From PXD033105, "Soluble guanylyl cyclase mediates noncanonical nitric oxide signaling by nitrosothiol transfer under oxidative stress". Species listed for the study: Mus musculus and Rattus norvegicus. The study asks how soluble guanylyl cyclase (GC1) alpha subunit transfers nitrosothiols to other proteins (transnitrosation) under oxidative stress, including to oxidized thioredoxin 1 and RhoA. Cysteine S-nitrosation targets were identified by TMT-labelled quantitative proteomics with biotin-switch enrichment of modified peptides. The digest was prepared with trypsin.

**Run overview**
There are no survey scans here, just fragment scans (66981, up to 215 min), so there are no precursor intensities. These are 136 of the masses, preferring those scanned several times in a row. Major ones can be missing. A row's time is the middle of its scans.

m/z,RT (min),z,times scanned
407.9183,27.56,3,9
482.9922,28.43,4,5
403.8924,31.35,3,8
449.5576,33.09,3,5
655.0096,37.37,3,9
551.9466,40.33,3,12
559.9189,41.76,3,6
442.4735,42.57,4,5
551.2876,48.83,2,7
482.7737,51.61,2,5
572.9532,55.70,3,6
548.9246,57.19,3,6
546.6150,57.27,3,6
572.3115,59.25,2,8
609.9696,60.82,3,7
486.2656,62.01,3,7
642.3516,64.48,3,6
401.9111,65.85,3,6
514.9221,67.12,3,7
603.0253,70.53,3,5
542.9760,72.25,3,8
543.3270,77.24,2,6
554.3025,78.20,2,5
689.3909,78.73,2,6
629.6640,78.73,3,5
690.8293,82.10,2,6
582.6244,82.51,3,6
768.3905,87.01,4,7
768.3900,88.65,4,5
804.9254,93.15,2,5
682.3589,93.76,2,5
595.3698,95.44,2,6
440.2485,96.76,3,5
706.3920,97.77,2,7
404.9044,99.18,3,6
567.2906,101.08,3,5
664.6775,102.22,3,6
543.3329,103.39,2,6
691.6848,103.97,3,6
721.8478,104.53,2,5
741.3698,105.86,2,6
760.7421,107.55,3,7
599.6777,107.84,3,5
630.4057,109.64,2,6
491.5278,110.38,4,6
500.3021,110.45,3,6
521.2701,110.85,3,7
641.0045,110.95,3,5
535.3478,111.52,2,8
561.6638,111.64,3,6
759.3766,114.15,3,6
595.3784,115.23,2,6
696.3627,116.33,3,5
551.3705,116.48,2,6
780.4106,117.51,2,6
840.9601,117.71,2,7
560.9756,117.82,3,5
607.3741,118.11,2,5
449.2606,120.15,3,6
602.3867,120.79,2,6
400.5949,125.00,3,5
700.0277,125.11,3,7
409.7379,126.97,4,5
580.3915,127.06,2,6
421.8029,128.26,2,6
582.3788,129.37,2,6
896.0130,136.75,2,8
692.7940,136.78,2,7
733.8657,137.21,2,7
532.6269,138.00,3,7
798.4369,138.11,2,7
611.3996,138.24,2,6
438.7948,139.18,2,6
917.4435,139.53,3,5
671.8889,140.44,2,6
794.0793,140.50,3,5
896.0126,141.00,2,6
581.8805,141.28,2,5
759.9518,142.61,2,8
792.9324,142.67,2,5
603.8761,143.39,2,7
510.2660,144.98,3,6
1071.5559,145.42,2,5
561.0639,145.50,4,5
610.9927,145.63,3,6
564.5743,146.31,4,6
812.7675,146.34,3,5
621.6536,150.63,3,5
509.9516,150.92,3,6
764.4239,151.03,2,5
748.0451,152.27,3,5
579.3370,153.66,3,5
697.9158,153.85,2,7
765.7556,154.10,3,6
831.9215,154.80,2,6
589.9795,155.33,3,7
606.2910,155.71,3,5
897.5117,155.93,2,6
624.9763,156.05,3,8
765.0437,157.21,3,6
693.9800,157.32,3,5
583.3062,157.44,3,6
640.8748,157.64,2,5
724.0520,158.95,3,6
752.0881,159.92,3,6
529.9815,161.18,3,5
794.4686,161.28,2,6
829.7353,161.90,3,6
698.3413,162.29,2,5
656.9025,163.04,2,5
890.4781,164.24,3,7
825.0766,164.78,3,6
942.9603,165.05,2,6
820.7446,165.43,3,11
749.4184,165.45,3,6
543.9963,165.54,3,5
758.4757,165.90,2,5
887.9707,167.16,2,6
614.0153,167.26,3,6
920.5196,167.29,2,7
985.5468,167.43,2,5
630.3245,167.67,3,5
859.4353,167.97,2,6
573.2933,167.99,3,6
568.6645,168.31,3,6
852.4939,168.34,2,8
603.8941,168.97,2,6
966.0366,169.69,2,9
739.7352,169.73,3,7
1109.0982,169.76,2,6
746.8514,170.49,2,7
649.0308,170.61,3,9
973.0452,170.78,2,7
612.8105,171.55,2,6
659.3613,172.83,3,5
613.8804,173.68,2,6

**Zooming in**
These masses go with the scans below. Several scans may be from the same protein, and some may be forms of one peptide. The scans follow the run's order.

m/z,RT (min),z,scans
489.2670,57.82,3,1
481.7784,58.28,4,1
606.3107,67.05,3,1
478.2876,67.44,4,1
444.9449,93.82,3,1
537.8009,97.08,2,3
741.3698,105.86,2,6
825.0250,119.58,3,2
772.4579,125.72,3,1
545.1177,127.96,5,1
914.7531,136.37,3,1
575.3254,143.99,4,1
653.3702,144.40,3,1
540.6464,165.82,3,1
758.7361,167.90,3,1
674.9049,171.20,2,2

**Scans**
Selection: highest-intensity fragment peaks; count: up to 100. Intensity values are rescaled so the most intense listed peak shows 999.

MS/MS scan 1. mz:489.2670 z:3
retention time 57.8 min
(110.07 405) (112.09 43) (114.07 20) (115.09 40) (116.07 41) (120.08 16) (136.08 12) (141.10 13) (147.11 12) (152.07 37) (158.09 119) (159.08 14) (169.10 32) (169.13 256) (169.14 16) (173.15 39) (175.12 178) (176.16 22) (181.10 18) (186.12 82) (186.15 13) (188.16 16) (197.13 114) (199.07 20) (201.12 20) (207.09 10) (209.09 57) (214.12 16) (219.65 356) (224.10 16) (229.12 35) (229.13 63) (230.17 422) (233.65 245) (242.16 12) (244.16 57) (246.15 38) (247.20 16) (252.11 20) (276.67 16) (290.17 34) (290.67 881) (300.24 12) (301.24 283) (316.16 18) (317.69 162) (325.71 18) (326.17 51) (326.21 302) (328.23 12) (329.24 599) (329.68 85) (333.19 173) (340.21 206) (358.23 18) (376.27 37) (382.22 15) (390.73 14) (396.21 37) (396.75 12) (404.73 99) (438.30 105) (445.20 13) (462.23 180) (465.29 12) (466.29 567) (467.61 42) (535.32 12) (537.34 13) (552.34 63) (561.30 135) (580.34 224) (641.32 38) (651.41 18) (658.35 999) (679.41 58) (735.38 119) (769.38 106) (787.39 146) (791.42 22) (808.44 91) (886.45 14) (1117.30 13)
Ions assigned: 175.12 [y1] | 246.15 [y2] | 333.19 [y3] | 462.23 [y4] | 561.30 [y5] | 658.35 [y6] | 329.68 [y6 2+] | 787.39 [y7] | 886.45 [y8] | 329.24 [b1] | 466.29 [b2] | 233.65 [b2 2+] | 580.34 [b3] | 290.67 [b3 2+] | 679.41 [b4] | 340.21 [b4 2+] | 808.44 [b5] | 404.73 [b5 2+] | 158.09 [y1-NH3] | 229.13 [y2-NH3] | 316.16 [y3-NH3] | 445.20 [y4-NH3] | 641.32 [y6-NH3] | 769.38 [y7-H2O] | 791.42 [b5-NH3] | 396.21 [b5-NH3 2+] | 301.24 [a1] | 438.30 [a2] | 552.34 [a3] | 651.41 [a4] | 159.08 [int SA] | 169.13 [int PV-CO] | 186.12 [int NV-CO] | 197.13 [int PV] | 201.12 [int VE-CO] | 214.12 [int NV] | 229.12 [int VE] | 252.11 [int HN] | 326.17 [int VEP] | 110.07 [immonium H] | 112.09 [immonium R-NH3] | 230.17 [whole tag]
Top candidate: [TMT6plex]-VHNVEPVESAR - 99%

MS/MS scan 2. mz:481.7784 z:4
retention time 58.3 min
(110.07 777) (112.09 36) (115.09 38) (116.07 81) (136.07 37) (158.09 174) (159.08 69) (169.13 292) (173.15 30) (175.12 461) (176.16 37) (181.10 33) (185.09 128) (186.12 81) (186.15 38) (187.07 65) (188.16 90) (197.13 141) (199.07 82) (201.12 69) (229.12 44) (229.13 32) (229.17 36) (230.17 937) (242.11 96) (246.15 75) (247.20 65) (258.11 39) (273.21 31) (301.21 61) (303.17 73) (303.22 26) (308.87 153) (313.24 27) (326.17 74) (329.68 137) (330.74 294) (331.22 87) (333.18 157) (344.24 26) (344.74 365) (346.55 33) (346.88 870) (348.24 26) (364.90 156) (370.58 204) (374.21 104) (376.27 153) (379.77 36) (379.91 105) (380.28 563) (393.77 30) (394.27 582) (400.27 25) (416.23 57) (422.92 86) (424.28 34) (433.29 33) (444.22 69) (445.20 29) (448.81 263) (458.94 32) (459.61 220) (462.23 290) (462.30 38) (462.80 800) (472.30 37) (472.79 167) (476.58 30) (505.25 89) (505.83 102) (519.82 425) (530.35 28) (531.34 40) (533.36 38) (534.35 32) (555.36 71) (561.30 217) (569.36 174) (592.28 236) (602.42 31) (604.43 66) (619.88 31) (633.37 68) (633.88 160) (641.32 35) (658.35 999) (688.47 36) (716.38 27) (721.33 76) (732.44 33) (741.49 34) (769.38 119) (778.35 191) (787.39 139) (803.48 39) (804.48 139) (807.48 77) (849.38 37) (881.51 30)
Against scan 1, the neutral mass is about 458.31 Da heavier. Shared peaks include that scan's y1, y2, y3, y4, y5, y6, y6 2+ and y7. Moved by the same mass, divided by the ion's charge: that scan's b2 2+ to 462.80 (b4 2+ here), b3 2+ to 519.82 (b5 2+ here), b4 2+ to 569.36 (b6 2+ here), b5 2+ to 633.88 (b7 2+ here).
Ions assigned: 175.12 [y1] | 246.15 [y2] | 333.18 [y3] | 462.23 [y4] | 561.30 [y5] | 658.35 [y6] | 329.68 [y6 2+] | 787.39 [y7] | 331.22 [b1] | 688.47 [b2] | 344.74 [b2 2+] | 394.27 [b3 2+] | 462.80 [b4 2+] | 308.87 [b4 3+] | 519.82 [b5 2+] | 346.88 [b5 3+] | 569.36 [b6 2+] | 379.91 [b6 3+] | 633.88 [b7 2+] | 422.92 [b7 3+] | 158.09 [y1-NH3] | 229.13 [y2-NH3] | 444.22 [y4-H2O] | 445.20 [y4-NH3] | 641.32 [y6-NH3] | 769.38 [y7-H2O] | 303.22 [a1] | 159.08 [int SA] | 169.13 [int PV-CO] | 197.13 [int PV] | 201.12 [int VE-CO] | 229.12 [int VE] | 326.17 [int VEP] | 110.07 [immonium H] | 112.09 [immonium R-NH3] | 230.17 [whole tag]
Top candidate: [TMT6plex]-TK[TMT6plex]VHNVEPVESAR - 99%

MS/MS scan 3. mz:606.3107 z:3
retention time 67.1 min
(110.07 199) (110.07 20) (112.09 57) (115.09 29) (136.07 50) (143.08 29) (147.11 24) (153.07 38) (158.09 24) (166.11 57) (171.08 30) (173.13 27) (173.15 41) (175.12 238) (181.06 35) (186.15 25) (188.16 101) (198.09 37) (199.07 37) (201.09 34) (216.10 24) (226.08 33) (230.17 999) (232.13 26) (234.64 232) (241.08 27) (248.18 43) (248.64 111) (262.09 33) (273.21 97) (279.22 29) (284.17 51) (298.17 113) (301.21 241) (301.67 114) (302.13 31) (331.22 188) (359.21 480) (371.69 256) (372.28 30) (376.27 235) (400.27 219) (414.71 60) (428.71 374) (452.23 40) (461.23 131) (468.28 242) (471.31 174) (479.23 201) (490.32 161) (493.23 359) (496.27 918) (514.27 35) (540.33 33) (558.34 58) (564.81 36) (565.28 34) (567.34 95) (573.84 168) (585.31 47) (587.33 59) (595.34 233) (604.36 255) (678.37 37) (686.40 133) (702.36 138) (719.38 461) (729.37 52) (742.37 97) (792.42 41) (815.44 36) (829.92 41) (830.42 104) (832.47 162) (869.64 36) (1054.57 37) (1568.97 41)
Ions assigned: 376.27 [y1] | 490.32 [y2] | 604.36 [y3] | 719.38 [y4] | 832.47 [y5] | 359.21 [b1] | 496.27 [b2] | 248.64 [b2 2+] | 595.34 [b3] | 298.17 [b3 2+] | 742.37 [b4] | 371.69 [b4 2+] | 428.71 [b5 2+] | 493.23 [b6 2+] | 587.33 [y3-NH3] | 702.36 [y4-NH3] | 815.44 [y5-NH3] | 678.37 [b4-CH4SO] | 792.42 [b5-CH4SO] | 331.22 [a1] | 468.28 [a2] | 567.34 [a3] | 262.09 [int M[Oxidation]N] | 110.07 [immonium H] | 230.17 [whole tag]
Top candidate: [TMT6plex]-EHVM[Oxidation]NEIDNNK[TMT6plex] - 99%

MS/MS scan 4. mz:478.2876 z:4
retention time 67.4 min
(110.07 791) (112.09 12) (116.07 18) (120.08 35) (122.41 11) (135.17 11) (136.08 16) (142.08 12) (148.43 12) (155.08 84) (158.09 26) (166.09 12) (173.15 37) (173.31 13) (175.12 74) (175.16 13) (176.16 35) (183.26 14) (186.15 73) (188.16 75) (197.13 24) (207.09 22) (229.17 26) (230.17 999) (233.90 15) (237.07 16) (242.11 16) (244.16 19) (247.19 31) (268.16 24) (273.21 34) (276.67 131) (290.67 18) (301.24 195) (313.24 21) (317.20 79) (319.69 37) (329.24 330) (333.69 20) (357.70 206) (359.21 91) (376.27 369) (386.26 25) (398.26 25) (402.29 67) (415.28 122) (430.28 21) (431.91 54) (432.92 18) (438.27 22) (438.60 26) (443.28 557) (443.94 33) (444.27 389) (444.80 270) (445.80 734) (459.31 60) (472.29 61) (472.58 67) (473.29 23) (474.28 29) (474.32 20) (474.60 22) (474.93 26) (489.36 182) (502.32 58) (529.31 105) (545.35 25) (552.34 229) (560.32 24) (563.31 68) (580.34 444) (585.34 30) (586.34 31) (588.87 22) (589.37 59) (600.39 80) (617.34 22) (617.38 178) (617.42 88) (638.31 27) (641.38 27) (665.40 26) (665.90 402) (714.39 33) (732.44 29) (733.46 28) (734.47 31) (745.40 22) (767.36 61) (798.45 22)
Ions assigned: 376.27 [y1] | 489.36 [y2] | 617.42 [y3] | 732.44 [y4] | 545.35 [y5 2+] | 588.87 [y6 2+] | 617.38 [y7 2+] | 665.90 [y8 2+] | 444.27 [y8 3+] | 329.24 [b1] | 443.28 [b2] | 580.34 [b3] | 290.67 [b3 2+] | 431.91 [b8 3+] | 474.60 [b9 3+] | 600.39 [y3-NH3] | 563.31 [b3-NH3] | 301.24 [a1] | 415.28 [a2] | 552.34 [a3] | 155.08 [int PG] | 242.11 [int PGS] | 473.29 [int K[TMT6plex]D] | 502.32 [int GSK[TMT6plex]] | 560.32 [int SK[TMT6plex]D] | 714.39 [int PGSK[TMT6plex]D] | 110.07 [immonium H] | 230.17 [whole tag] | 474.93 [b9 3+ isotope]
Top candidate: [TMT6plex]-VNHPGSK[TMT6plex]DQLK[TMT6plex] - 99%

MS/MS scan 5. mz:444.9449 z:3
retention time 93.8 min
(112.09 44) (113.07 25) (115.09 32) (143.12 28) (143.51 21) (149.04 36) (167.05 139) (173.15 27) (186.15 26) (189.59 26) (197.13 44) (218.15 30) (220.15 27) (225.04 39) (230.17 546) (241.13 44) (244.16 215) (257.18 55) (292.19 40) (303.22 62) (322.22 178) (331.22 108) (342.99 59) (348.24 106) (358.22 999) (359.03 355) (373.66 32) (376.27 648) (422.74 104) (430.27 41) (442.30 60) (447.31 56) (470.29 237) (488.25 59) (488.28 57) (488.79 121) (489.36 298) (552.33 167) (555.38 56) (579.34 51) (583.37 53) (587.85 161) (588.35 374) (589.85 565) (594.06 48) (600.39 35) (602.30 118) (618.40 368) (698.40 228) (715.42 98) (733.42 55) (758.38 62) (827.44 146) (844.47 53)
Ions assigned: 376.27 [y1] | 489.36 [y2] | 618.40 [y3] | 733.42 [y4] | 331.22 [b1] | 244.16 [b2 2+] | 715.42 [b4] | 358.22 [b4 2+] | 844.47 [b5] | 422.74 [b5 2+] | 600.39 [y3-H2O] | 470.29 [b2-NH3] | 583.37 [b3-NH3] | 292.19 [b3-NH3 2+] | 698.40 [b4-NH3] | 827.44 [b5-NH3] | 303.22 [a1] | 112.09 [immonium R-NH3] | 230.17 [whole tag]
Top candidate: [TMT6plex]-TRLDELK[TMT6plex] - 95%

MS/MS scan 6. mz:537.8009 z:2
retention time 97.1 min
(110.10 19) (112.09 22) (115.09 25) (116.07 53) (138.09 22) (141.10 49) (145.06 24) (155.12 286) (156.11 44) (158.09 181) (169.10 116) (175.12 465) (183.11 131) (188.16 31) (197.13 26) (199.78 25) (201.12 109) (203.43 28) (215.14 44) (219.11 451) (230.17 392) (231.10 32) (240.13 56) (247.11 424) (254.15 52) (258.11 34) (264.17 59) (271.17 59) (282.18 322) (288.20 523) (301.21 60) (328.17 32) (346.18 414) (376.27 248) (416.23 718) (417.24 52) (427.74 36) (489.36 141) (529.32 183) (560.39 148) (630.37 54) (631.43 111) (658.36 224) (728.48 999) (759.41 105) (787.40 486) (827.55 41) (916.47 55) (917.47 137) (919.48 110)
Ions assigned: 175.12 [y1] | 288.20 [y2] | 417.24 [y3] | 301.21 [b1] | 416.23 [b2] | 529.32 [b3] | 658.36 [b4] | 787.40 [b5] | 158.09 [y1-NH3] | 271.17 [y2-NH3] | 630.37 [a4] | 759.41 [a5] | 112.09 [immonium R-NH3] | 230.17 [whole tag]
Top candidate: [TMT6plex]-ADIEEIR - 90%

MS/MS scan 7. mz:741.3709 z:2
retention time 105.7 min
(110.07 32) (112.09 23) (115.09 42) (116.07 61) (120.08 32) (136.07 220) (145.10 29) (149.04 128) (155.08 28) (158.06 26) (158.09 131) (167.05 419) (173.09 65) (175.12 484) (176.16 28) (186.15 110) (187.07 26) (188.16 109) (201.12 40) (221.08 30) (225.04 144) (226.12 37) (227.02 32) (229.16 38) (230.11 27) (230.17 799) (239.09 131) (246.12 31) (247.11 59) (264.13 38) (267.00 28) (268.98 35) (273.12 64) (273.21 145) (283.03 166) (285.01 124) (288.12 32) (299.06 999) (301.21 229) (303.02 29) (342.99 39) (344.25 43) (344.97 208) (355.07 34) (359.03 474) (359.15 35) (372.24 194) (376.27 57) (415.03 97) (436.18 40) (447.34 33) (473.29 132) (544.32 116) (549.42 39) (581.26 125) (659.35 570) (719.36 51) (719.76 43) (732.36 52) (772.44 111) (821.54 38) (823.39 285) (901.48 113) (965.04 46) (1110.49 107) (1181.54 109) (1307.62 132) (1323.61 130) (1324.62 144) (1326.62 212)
Ions assigned: 175.12 [y1] | 581.26 [y4] | 823.39 [y6] | 1110.49 [y9] | 1181.54 [y10] | 301.21 [b1] | 372.24 [b2] | 473.29 [b3] | 544.32 [b4] | 659.35 [b5] | 772.44 [b6] | 901.48 [b7] | 1307.62 [b10] | 158.09 [y1-NH3] | 273.12 [y2-NH3] | 436.18 [y3-NH3] | 273.21 [a1] | 344.25 [a2] | 732.36 [prec-H2O 2+] | 288.12 [int TAD] | 359.15 [int ATAD] | 112.09 [immonium R-NH3] | 136.07 [immonium Y] | 230.17 [whole tag]
Top candidate: [TMT6plex]-AATADLEQYDR - 99%

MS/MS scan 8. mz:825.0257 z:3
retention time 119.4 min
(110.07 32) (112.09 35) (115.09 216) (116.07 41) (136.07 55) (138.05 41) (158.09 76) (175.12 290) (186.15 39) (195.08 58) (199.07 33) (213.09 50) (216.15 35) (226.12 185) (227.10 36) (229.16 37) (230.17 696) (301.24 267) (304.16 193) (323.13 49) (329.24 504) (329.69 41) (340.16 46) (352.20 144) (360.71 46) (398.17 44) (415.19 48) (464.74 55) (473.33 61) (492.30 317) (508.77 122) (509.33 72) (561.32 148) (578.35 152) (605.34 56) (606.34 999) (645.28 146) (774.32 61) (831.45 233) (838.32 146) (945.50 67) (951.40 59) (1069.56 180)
Ions assigned: 175.12 [y1] | 304.16 [y2] | 838.32 [y6] | 951.40 [y7] | 329.24 [b1] | 492.30 [b2] | 606.34 [b3] | 831.45 [b5] | 945.50 [b6] | 158.09 [y1-NH3] | 415.19 [y3-H2O] | 645.28 [y5-CH4SO] | 774.32 [y6-CH4SO] | 301.24 [a1] | 578.35 [a3] | 226.12 [int PQ] | 340.16 [int NPQ] | 112.09 [immonium R-NH3] | 136.07 [immonium Y] | 230.17 [whole tag]
Top candidate: [TMT6plex]-VYNPQNAEDDM[Oxidation]IEM[Oxidation]EEER - 99%

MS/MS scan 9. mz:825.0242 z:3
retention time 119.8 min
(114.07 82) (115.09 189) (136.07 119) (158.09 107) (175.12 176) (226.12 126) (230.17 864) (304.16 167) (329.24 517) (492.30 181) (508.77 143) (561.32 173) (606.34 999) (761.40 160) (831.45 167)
Same precursor as scan 8 and at about the same time. Recurring here: that scan's b1, b2, b3, b5, y1 and y2.
Ions assigned: 175.12 [y1] | 304.16 [y2] | 329.24 [b1] | 492.30 [b2] | 606.34 [b3] | 831.45 [b5] | 158.09 [y1-NH3] | 226.12 [int PQ] | 136.07 [immonium Y] | 230.17 [whole tag]
Top candidate: [TMT6plex]-VYNPQNAEDDM[Oxidation]IEM[Oxidation]EEER - 90%

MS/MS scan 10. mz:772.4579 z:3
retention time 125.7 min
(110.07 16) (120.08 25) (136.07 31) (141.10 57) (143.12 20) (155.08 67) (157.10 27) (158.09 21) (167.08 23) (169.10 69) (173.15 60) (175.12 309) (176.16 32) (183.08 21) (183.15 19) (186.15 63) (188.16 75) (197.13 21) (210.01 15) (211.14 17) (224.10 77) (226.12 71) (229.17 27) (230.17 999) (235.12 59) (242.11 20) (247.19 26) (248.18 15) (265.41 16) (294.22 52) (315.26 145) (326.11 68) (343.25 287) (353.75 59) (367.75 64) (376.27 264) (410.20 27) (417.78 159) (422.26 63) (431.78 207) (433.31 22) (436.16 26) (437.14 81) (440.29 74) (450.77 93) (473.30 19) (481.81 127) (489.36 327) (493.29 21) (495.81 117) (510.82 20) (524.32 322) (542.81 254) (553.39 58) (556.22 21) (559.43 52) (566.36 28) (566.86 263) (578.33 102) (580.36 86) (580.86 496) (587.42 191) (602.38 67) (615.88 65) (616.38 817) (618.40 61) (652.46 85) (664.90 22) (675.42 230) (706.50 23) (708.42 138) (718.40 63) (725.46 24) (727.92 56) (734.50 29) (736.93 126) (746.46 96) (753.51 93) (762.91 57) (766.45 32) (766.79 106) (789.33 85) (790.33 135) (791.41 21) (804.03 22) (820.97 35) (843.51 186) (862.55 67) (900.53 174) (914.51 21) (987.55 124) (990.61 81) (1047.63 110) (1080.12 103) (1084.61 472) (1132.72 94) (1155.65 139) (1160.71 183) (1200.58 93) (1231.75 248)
Ions assigned: 376.27 [y1] | 489.36 [y2] | 618.40 [y3] | 675.42 [y4] | 746.46 [y5] | 843.51 [y6] | 422.26 [y6 2+] | 900.53 [y7] | 450.77 [y7 2+] | 987.55 [y8] | 1084.61 [y9] | 542.81 [y9 2+] | 1155.65 [y10] | 578.33 [y10 2+] | 587.42 [b1] | 294.22 [b1 2+] | 734.50 [b2] | 367.75 [b2 2+] | 862.55 [b3] | 431.78 [b3 2+] | 990.61 [b4] | 495.81 [b4 2+] | 1047.63 [b5] | 524.32 [b5 2+] | 1160.71 [b6] | 580.86 [b6 2+] | 1231.75 [b7] | 616.38 [b7 2+] | 664.90 [b8 2+] | 708.42 [b9 2+] | 736.93 [b10 2+] | 820.97 [b12 2+] | 718.40 [y13-H2O 2+] | 727.92 [b10-H2O 2+] | 559.43 [a1] | 706.50 [a2] | 1132.72 [a6] | 766.45 [prec-H2O 3+] | 766.79 [prec-NH3 3+] | 141.10 [int AP-CO] | 155.08 [int GP] | 169.10 [int AP] | 224.10 [int PSG-H2O] | 226.12 [int GPA] | 242.11 [int PSG] | 410.20 [int PSGPA] | 120.08 [immonium F] | 230.17 [whole tag]
Top candidate: [TMT6plex]-K[TMT6plex]FQQGIAPSGPAGELK[TMT6plex] - 99%

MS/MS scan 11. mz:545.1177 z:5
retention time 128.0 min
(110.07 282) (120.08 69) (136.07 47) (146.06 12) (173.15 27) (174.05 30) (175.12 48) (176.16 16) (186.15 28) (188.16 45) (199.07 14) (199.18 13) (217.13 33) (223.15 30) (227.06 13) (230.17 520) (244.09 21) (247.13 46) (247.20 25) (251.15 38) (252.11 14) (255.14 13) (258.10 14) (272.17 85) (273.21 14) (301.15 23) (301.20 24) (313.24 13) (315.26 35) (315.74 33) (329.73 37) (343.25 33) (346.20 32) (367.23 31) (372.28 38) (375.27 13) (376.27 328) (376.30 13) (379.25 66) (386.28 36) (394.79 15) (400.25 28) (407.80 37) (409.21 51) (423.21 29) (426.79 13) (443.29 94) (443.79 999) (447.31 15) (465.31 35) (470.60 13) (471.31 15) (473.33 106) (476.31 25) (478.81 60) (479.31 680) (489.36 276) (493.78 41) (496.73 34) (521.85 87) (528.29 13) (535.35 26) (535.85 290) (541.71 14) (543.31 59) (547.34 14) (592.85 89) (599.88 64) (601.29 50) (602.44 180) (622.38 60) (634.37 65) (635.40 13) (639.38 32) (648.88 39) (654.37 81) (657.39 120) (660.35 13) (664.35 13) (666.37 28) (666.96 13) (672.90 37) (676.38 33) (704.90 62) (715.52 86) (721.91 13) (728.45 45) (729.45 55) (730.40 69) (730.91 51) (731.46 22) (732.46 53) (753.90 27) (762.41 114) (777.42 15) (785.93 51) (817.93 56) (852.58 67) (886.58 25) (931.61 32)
Ions assigned: 376.27 [y1] | 489.36 [y2] | 602.44 [y3] | 715.52 [y4] | 852.58 [y5] | 426.79 [y5 2+] | 654.37 [y9 2+] | 704.90 [y10 2+] | 762.41 [y11 2+] | 301.20 [b1] | 329.73 [b2 2+] | 386.28 [b3 2+] | 886.58 [b4] | 443.79 [b4 2+] | 479.31 [b5 2+] | 535.85 [b6 2+] | 599.88 [b7 2+] | 657.39 [b8 2+] | 622.38 [y9-CH4SO 2+] | 672.90 [y10-CH4SO 2+] | 817.93 [y12-NH3 2+] | 648.88 [b8-NH3 2+] | 273.21 [a1] | 541.71 [prec-NH3 5+] | 223.15 [int HL-CO] | 244.09 [int QD] | 251.15 [int HL] | 252.11 [int NH] | 110.07 [immonium H] | 230.17 [whole tag]
Top candidate: [TMT6plex]-AK[TMT6plex]LDALQDTGM[Oxidation]NHHLLLK[TMT6plex] - 99%

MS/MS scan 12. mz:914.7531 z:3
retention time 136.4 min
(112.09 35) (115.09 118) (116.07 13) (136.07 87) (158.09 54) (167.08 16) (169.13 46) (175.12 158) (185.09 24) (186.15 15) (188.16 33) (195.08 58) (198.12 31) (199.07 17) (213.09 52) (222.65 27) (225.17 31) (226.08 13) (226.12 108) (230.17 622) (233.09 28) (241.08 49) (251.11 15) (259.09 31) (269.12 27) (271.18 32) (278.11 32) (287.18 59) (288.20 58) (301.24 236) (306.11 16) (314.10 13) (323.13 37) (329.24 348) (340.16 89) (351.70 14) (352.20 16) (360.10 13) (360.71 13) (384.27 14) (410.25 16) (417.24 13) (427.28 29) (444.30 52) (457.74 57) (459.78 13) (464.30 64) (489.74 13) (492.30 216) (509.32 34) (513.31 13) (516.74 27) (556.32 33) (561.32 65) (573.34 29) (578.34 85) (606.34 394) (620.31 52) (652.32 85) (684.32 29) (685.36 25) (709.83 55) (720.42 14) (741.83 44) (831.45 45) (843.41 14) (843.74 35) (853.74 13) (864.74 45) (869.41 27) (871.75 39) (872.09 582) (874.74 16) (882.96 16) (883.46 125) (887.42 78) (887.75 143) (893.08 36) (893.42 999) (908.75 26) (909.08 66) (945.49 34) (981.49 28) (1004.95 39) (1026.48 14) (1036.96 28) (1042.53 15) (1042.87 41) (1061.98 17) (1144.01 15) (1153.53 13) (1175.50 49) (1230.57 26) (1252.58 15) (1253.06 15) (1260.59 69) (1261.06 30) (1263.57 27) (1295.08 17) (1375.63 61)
Compared with scan 8, the neutral mass is about 269.18 Da heavier. Shared peaks include that scan's b1, b2, b3, b5, b6 and y1. Shifted by that mass: scan 8's y2 to 573.34 (y4 here).
Ions assigned: 175.12 [y1] | 288.20 [y2] | 444.30 [y3] | 222.65 [y3 2+] | 573.34 [y4] | 287.18 [y4 2+] | 351.70 [y5 2+] | 489.74 [y7 2+] | 684.32 [y10 2+] | 741.83 [y11 2+] | 329.24 [b1] | 492.30 [b2] | 606.34 [b3] | 831.45 [b5] | 945.49 [b6] | 1260.59 [b9] | 1375.63 [b10] | 158.09 [y1-NH3] | 271.18 [y2-NH3] | 427.28 [y3-NH3] | 556.32 [y4-NH3] | 685.36 [y5-NH3] | 457.74 [y7-CH4SO 2+] | 652.32 [y10-CH4SO 2+] | 709.83 [y11-CH4SO 2+] | 301.24 [a1] | 464.30 [a2] | 578.34 [a3] | 893.42 [prec-CH4SO 3+] | 908.75 [prec-H2O 3+] | 909.08 [prec-NH3 3+] | 340.16 [int NPQ] | 360.10 [int EDD] | 112.09 [immonium R-NH3] | 136.07 [immonium Y] | 230.17 [whole tag]
Top candidate: [TMT6plex]-VYNPQNAEDDM[Oxidation]IEM[Oxidation]EEERLR - 99%

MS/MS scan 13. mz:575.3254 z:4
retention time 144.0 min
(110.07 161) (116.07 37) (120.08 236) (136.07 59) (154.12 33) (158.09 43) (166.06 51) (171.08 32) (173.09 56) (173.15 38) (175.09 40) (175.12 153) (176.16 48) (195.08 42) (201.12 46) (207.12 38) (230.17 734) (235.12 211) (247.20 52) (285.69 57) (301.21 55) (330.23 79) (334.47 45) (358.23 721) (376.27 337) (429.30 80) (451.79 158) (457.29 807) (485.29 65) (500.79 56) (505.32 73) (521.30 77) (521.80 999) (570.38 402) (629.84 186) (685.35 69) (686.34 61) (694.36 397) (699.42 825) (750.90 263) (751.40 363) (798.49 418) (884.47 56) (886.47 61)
Ions assigned: 376.27 [y1] | 505.32 [y2] | 521.80 [y6 2+] | 629.84 [y8 2+] | 694.36 [y9 2+] | 750.90 [y10 2+] | 358.23 [b1] | 457.29 [b2] | 570.38 [b3] | 699.42 [b4] | 798.49 [b5] | 685.35 [y9-H2O 2+] | 330.23 [a1] | 429.30 [a2] | 207.12 [int PH-CO] | 235.12 [int PH] | 110.07 [immonium H] | 120.08 [immonium F] | 230.17 [whole tag] | 751.40 [y10 2+ isotope]
Top candidate: [TMT6plex]-QVIEVLETDPHFREK[TMT6plex] - 99%

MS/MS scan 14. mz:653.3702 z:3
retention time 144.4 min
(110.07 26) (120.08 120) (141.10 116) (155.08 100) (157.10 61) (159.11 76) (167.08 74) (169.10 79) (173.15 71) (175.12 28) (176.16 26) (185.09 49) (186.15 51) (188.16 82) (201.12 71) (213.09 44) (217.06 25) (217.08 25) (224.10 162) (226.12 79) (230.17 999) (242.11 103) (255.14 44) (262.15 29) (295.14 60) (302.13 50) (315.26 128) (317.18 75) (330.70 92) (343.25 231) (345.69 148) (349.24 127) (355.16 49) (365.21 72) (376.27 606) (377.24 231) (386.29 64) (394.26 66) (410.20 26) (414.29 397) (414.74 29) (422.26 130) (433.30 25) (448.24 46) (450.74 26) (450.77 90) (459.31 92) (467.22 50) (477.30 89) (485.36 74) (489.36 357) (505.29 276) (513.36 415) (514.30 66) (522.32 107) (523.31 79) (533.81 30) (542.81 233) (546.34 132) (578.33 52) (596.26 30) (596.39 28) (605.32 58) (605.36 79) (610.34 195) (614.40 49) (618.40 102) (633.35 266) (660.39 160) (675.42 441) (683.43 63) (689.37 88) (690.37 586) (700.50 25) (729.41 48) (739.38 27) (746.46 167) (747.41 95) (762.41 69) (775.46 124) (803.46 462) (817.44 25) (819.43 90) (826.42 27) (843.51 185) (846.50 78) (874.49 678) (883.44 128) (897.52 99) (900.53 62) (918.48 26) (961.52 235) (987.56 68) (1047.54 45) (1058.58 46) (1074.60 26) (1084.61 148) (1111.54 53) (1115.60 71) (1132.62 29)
Compared with scan 10, this peptide measures about 357.26 Da lighter. Shared peaks include scan 10's y6, y6 2+, y7, y7 2+, y8, y9, y9 2+ and y10 2+. Moved by the same mass: that scan's b2 to 377.24 (b1 here), b3 to 505.29 (b2 here), b4 to 633.35 (b3 here), b5 to 690.37 (b4 here), b6 to 803.46 (b5 here).
Ions assigned: 376.27 [y1] | 489.36 [y2] | 618.40 [y3] | 675.42 [y4] | 746.46 [y5] | 843.51 [y6] | 422.26 [y6 2+] | 900.53 [y7] | 450.77 [y7 2+] | 987.56 [y8] | 1084.61 [y9] | 542.81 [y9 2+] | 578.33 [y10 2+] | 377.24 [b1] | 505.29 [b2] | 633.35 [b3] | 690.37 [b4] | 803.46 [b5] | 874.49 [b6] | 1058.58 [b8] | 1115.60 [b9] | 533.81 [y9-H2O 2+] | 349.24 [a1] | 477.30 [a2] | 605.36 [a3] | 775.46 [a5] | 846.50 [a6] | 141.10 [int AP-CO] | 155.08 [int GP] | 157.10 [int PS-CO] | 167.08 [int PS-H2O] | 169.10 [int AP] | 185.09 [int PS] | 224.10 [int PSG-H2O] | 226.12 [int GPA] | 242.11 [int PSG] | 355.16 [int PAGE] | 410.20 [int PSGPA] | 467.22 [int PSGPAG] | 120.08 [immonium F] | 230.17 [whole tag]
Top candidate: [TMT6plex]-FQQGIAPSGPAGELK[TMT6plex] - 99%

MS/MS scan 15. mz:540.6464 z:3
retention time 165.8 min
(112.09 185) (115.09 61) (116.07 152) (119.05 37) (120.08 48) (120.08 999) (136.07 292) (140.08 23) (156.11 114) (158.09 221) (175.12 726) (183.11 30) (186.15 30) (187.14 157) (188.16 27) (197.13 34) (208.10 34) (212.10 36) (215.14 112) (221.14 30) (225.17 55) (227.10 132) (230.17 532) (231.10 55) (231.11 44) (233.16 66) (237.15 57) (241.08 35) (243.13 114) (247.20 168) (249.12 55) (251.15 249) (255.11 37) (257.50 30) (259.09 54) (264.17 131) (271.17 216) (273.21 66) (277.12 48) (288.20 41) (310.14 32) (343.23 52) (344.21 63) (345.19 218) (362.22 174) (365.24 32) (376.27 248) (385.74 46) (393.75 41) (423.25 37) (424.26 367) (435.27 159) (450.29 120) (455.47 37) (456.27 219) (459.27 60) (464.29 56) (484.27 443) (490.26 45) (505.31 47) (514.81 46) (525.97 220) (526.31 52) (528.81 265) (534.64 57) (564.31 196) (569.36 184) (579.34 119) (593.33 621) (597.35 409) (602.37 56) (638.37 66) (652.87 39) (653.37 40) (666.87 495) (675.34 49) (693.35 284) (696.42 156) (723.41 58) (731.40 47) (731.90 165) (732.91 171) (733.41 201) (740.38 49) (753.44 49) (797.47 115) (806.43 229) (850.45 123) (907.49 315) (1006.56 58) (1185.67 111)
Ions assigned: 175.12 [y1] | 288.20 [y2] | 435.27 [y3] | 564.31 [y4] | 693.35 [y5] | 806.43 [y6] | 907.49 [y7] | 1006.56 [y8] | 638.37 [y10 2+] | 345.19 [b1] | 251.15 [b2 2+] | 464.29 [b6 2+] | 528.81 [b7 2+] | 1185.67 [b8] | 593.33 [b8 2+] | 666.87 [b9 2+] | 723.41 [b10 2+] | 158.09 [y1-NH3] | 271.17 [y2-NH3] | 675.34 [y5-H2O] | 484.27 [b2-NH3] | 597.35 [b3-NH3] | 696.42 [b4-NH3] | 797.47 [b5-NH3] | 534.64 [prec-H2O 3+] | 187.14 [int TL-CO] | 197.13 [int TL-H2O] | 215.14 [int TL] | 231.10 [int EE-CO] | 241.08 [int EE-H2O] | 243.13 [int LE] | 249.12 [int EF-CO] | 259.09 [int EE] | 277.12 [int EF] | 112.09 [immonium R-NH3] | 120.08 [immonium F] | 230.17 [whole tag]
Top candidate: [TMT6plex]-DRLVTLEEFLR - 99%

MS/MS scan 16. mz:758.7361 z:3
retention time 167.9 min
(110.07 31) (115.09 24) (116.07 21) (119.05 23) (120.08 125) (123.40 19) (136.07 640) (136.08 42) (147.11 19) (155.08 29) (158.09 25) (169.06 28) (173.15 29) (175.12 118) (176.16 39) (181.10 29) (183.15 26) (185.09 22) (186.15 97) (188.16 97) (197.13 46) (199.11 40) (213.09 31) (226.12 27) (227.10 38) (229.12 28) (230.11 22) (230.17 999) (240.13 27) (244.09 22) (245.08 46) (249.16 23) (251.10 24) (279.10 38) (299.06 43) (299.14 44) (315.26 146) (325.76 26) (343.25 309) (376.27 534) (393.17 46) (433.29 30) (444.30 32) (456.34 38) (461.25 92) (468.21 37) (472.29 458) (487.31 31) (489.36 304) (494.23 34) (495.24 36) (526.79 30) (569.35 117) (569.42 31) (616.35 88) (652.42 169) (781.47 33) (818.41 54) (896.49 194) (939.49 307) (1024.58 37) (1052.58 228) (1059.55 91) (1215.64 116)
Ions assigned: 376.27 [y1] | 489.36 [y2] | 652.42 [y3] | 781.47 [y4] | 896.49 [y5] | 1059.55 [y6] | 343.25 [b1] | 472.29 [b2] | 569.35 [b3] | 939.49 [b7] | 1052.58 [b8] | 1215.64 [b9] | 315.26 [a1] | 444.30 [a2] | 1024.58 [a8] | 185.09 [int PD-CO] | 199.11 [int EP-CO] | 213.09 [int PD] | 227.10 [int EP] | 245.08 [int DE] | 251.10 [int YD-CO] | 279.10 [int YD] | 468.21 [int PPDTG] | 136.07 [immonium Y] | 230.17 [whole tag]
Top candidate: [TMT6plex]-IEPPDTGLYYDEYLK[TMT6plex] - 99%

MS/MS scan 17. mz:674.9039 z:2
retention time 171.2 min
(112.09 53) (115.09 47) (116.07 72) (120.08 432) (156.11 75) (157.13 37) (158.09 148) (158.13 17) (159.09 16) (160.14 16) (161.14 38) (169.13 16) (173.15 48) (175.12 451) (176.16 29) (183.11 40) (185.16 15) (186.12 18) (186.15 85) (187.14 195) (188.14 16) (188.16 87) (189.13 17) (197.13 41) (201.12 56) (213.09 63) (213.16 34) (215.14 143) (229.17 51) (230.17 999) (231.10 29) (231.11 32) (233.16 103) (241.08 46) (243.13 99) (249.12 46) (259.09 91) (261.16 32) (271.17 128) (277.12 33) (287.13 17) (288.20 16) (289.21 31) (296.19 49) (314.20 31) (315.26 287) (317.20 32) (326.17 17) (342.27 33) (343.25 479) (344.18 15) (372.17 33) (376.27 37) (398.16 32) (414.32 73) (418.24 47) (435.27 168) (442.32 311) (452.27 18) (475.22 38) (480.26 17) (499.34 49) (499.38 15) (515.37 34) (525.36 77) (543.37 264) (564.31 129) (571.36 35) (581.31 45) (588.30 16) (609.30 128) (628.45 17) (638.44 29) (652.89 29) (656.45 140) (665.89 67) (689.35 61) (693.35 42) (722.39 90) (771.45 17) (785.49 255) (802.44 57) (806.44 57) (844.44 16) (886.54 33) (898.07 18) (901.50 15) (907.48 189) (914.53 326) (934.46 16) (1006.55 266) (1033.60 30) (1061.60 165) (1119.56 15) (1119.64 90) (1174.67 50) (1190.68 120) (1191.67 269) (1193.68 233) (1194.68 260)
Compared with scan 15, this peptide measures about 271.12 Da lighter. Shared peaks include scan 15's y1, y2, y3, y4, y5, y6, y7 and y8. Moved by the same mass: scan 15's b8 to 914.53 (b6 here).
Ions assigned: 175.12 [y1] | 288.20 [y2] | 435.27 [y3] | 564.31 [y4] | 693.35 [y5] | 806.44 [y6] | 907.48 [y7] | 1006.55 [y8] | 343.25 [b1] | 442.32 [b2] | 543.37 [b3] | 656.45 [b4] | 785.49 [b5] | 914.53 [b6] | 1061.60 [b7] | 158.09 [y1-NH3] | 271.17 [y2-NH3] | 418.24 [y3-NH3] | 525.36 [b3-H2O] | 638.44 [b4-H2O] | 315.26 [a1] | 414.32 [a2] | 515.37 [a3] | 628.45 [a4] | 886.54 [a6] | 1033.60 [a7] | 665.89 [prec-H2O 2+] | 183.11 [int VT-H2O] | 187.14 [int TL-CO] | 197.13 [int TL-H2O] | 201.12 [int VT] | 215.14 [int TL] | 231.10 [int EE-CO] | 233.16 [int FL-CO] | 241.08 [int EE-H2O] | 243.13 [int LE] | 249.12 [int EF-CO] | 259.09 [int EE] | 261.16 [int FL] | 277.12 [int EF] | 296.19 [int VTL-H2O] | 314.20 [int VTL] | 326.17 [int TLE-H2O] | 344.18 [int TLE] | 372.17 [int LEE] | 112.09 [immonium R-NH3] | 120.08 [immonium F] | 230.17 [whole tag]
Top candidate: [TMT6plex]-LVTLEEFLR - 99%

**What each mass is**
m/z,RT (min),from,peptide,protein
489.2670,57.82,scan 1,[TMT6plex]-VHNVEPVESAR,Nucb2
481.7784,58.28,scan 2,[TMT6plex]-TK[TMT6plex]VHNVEPVESAR,Nucb2
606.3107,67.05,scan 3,[TMT6plex]-EHVM[Oxidation]NEIDNNK[TMT6plex],Nucb2
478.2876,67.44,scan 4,[TMT6plex]-VNHPGSK[TMT6plex]DQLK[TMT6plex],Nucb2
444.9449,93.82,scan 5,[TMT6plex]-TRLDELK[TMT6plex],Nucb2
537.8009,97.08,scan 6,[TMT6plex]-ADIEEIR,Nucb2 (or a close relative)
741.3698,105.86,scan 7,[TMT6plex]-AATADLEQYDR,Nucb2
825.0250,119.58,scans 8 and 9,[TMT6plex]-VYNPQNAEDDM[Oxidation]IEM[Oxidation]EEER,Nucb2
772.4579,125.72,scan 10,[TMT6plex]-K[TMT6plex]FQQGIAPSGPAGELK[TMT6plex],Nucb2
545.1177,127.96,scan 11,[TMT6plex]-AK[TMT6plex]LDALQDTGM[Oxidation]NHHLLLK[TMT6plex],Nucb2
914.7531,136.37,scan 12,[TMT6plex]-VYNPQNAEDDM[Oxidation]IEM[Oxidation]EEERLR,Nucb2
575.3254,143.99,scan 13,[TMT6plex]-QVIEVLETDPHFREK[TMT6plex],Nucb2
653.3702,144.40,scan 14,[TMT6plex]-FQQGIAPSGPAGELK[TMT6plex],Nucb2
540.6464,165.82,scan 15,[TMT6plex]-DRLVTLEEFLR,Nucb2
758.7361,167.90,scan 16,[TMT6plex]-IEPPDTGLYYDEYLK[TMT6plex],Nucb2
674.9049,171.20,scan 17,[TMT6plex]-LVTLEEFLR,Nucb2

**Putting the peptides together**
- Scans 1, 2, 3, 4, 5, 6, 7, 8, 9, 10, 11, 12, 13, 14, 15, 16 and 17: 16 peptides of Nucleobindin-2 (Nucb2, Q9JI85, Rattus norvegicus). These scans cover residues 32-74, 78-84, 101-107, 120-137, 161-171, 220-230, 277-296, 299-320 and 400-415 of its 420 residues. 1 of the peptides could also come from a close relative.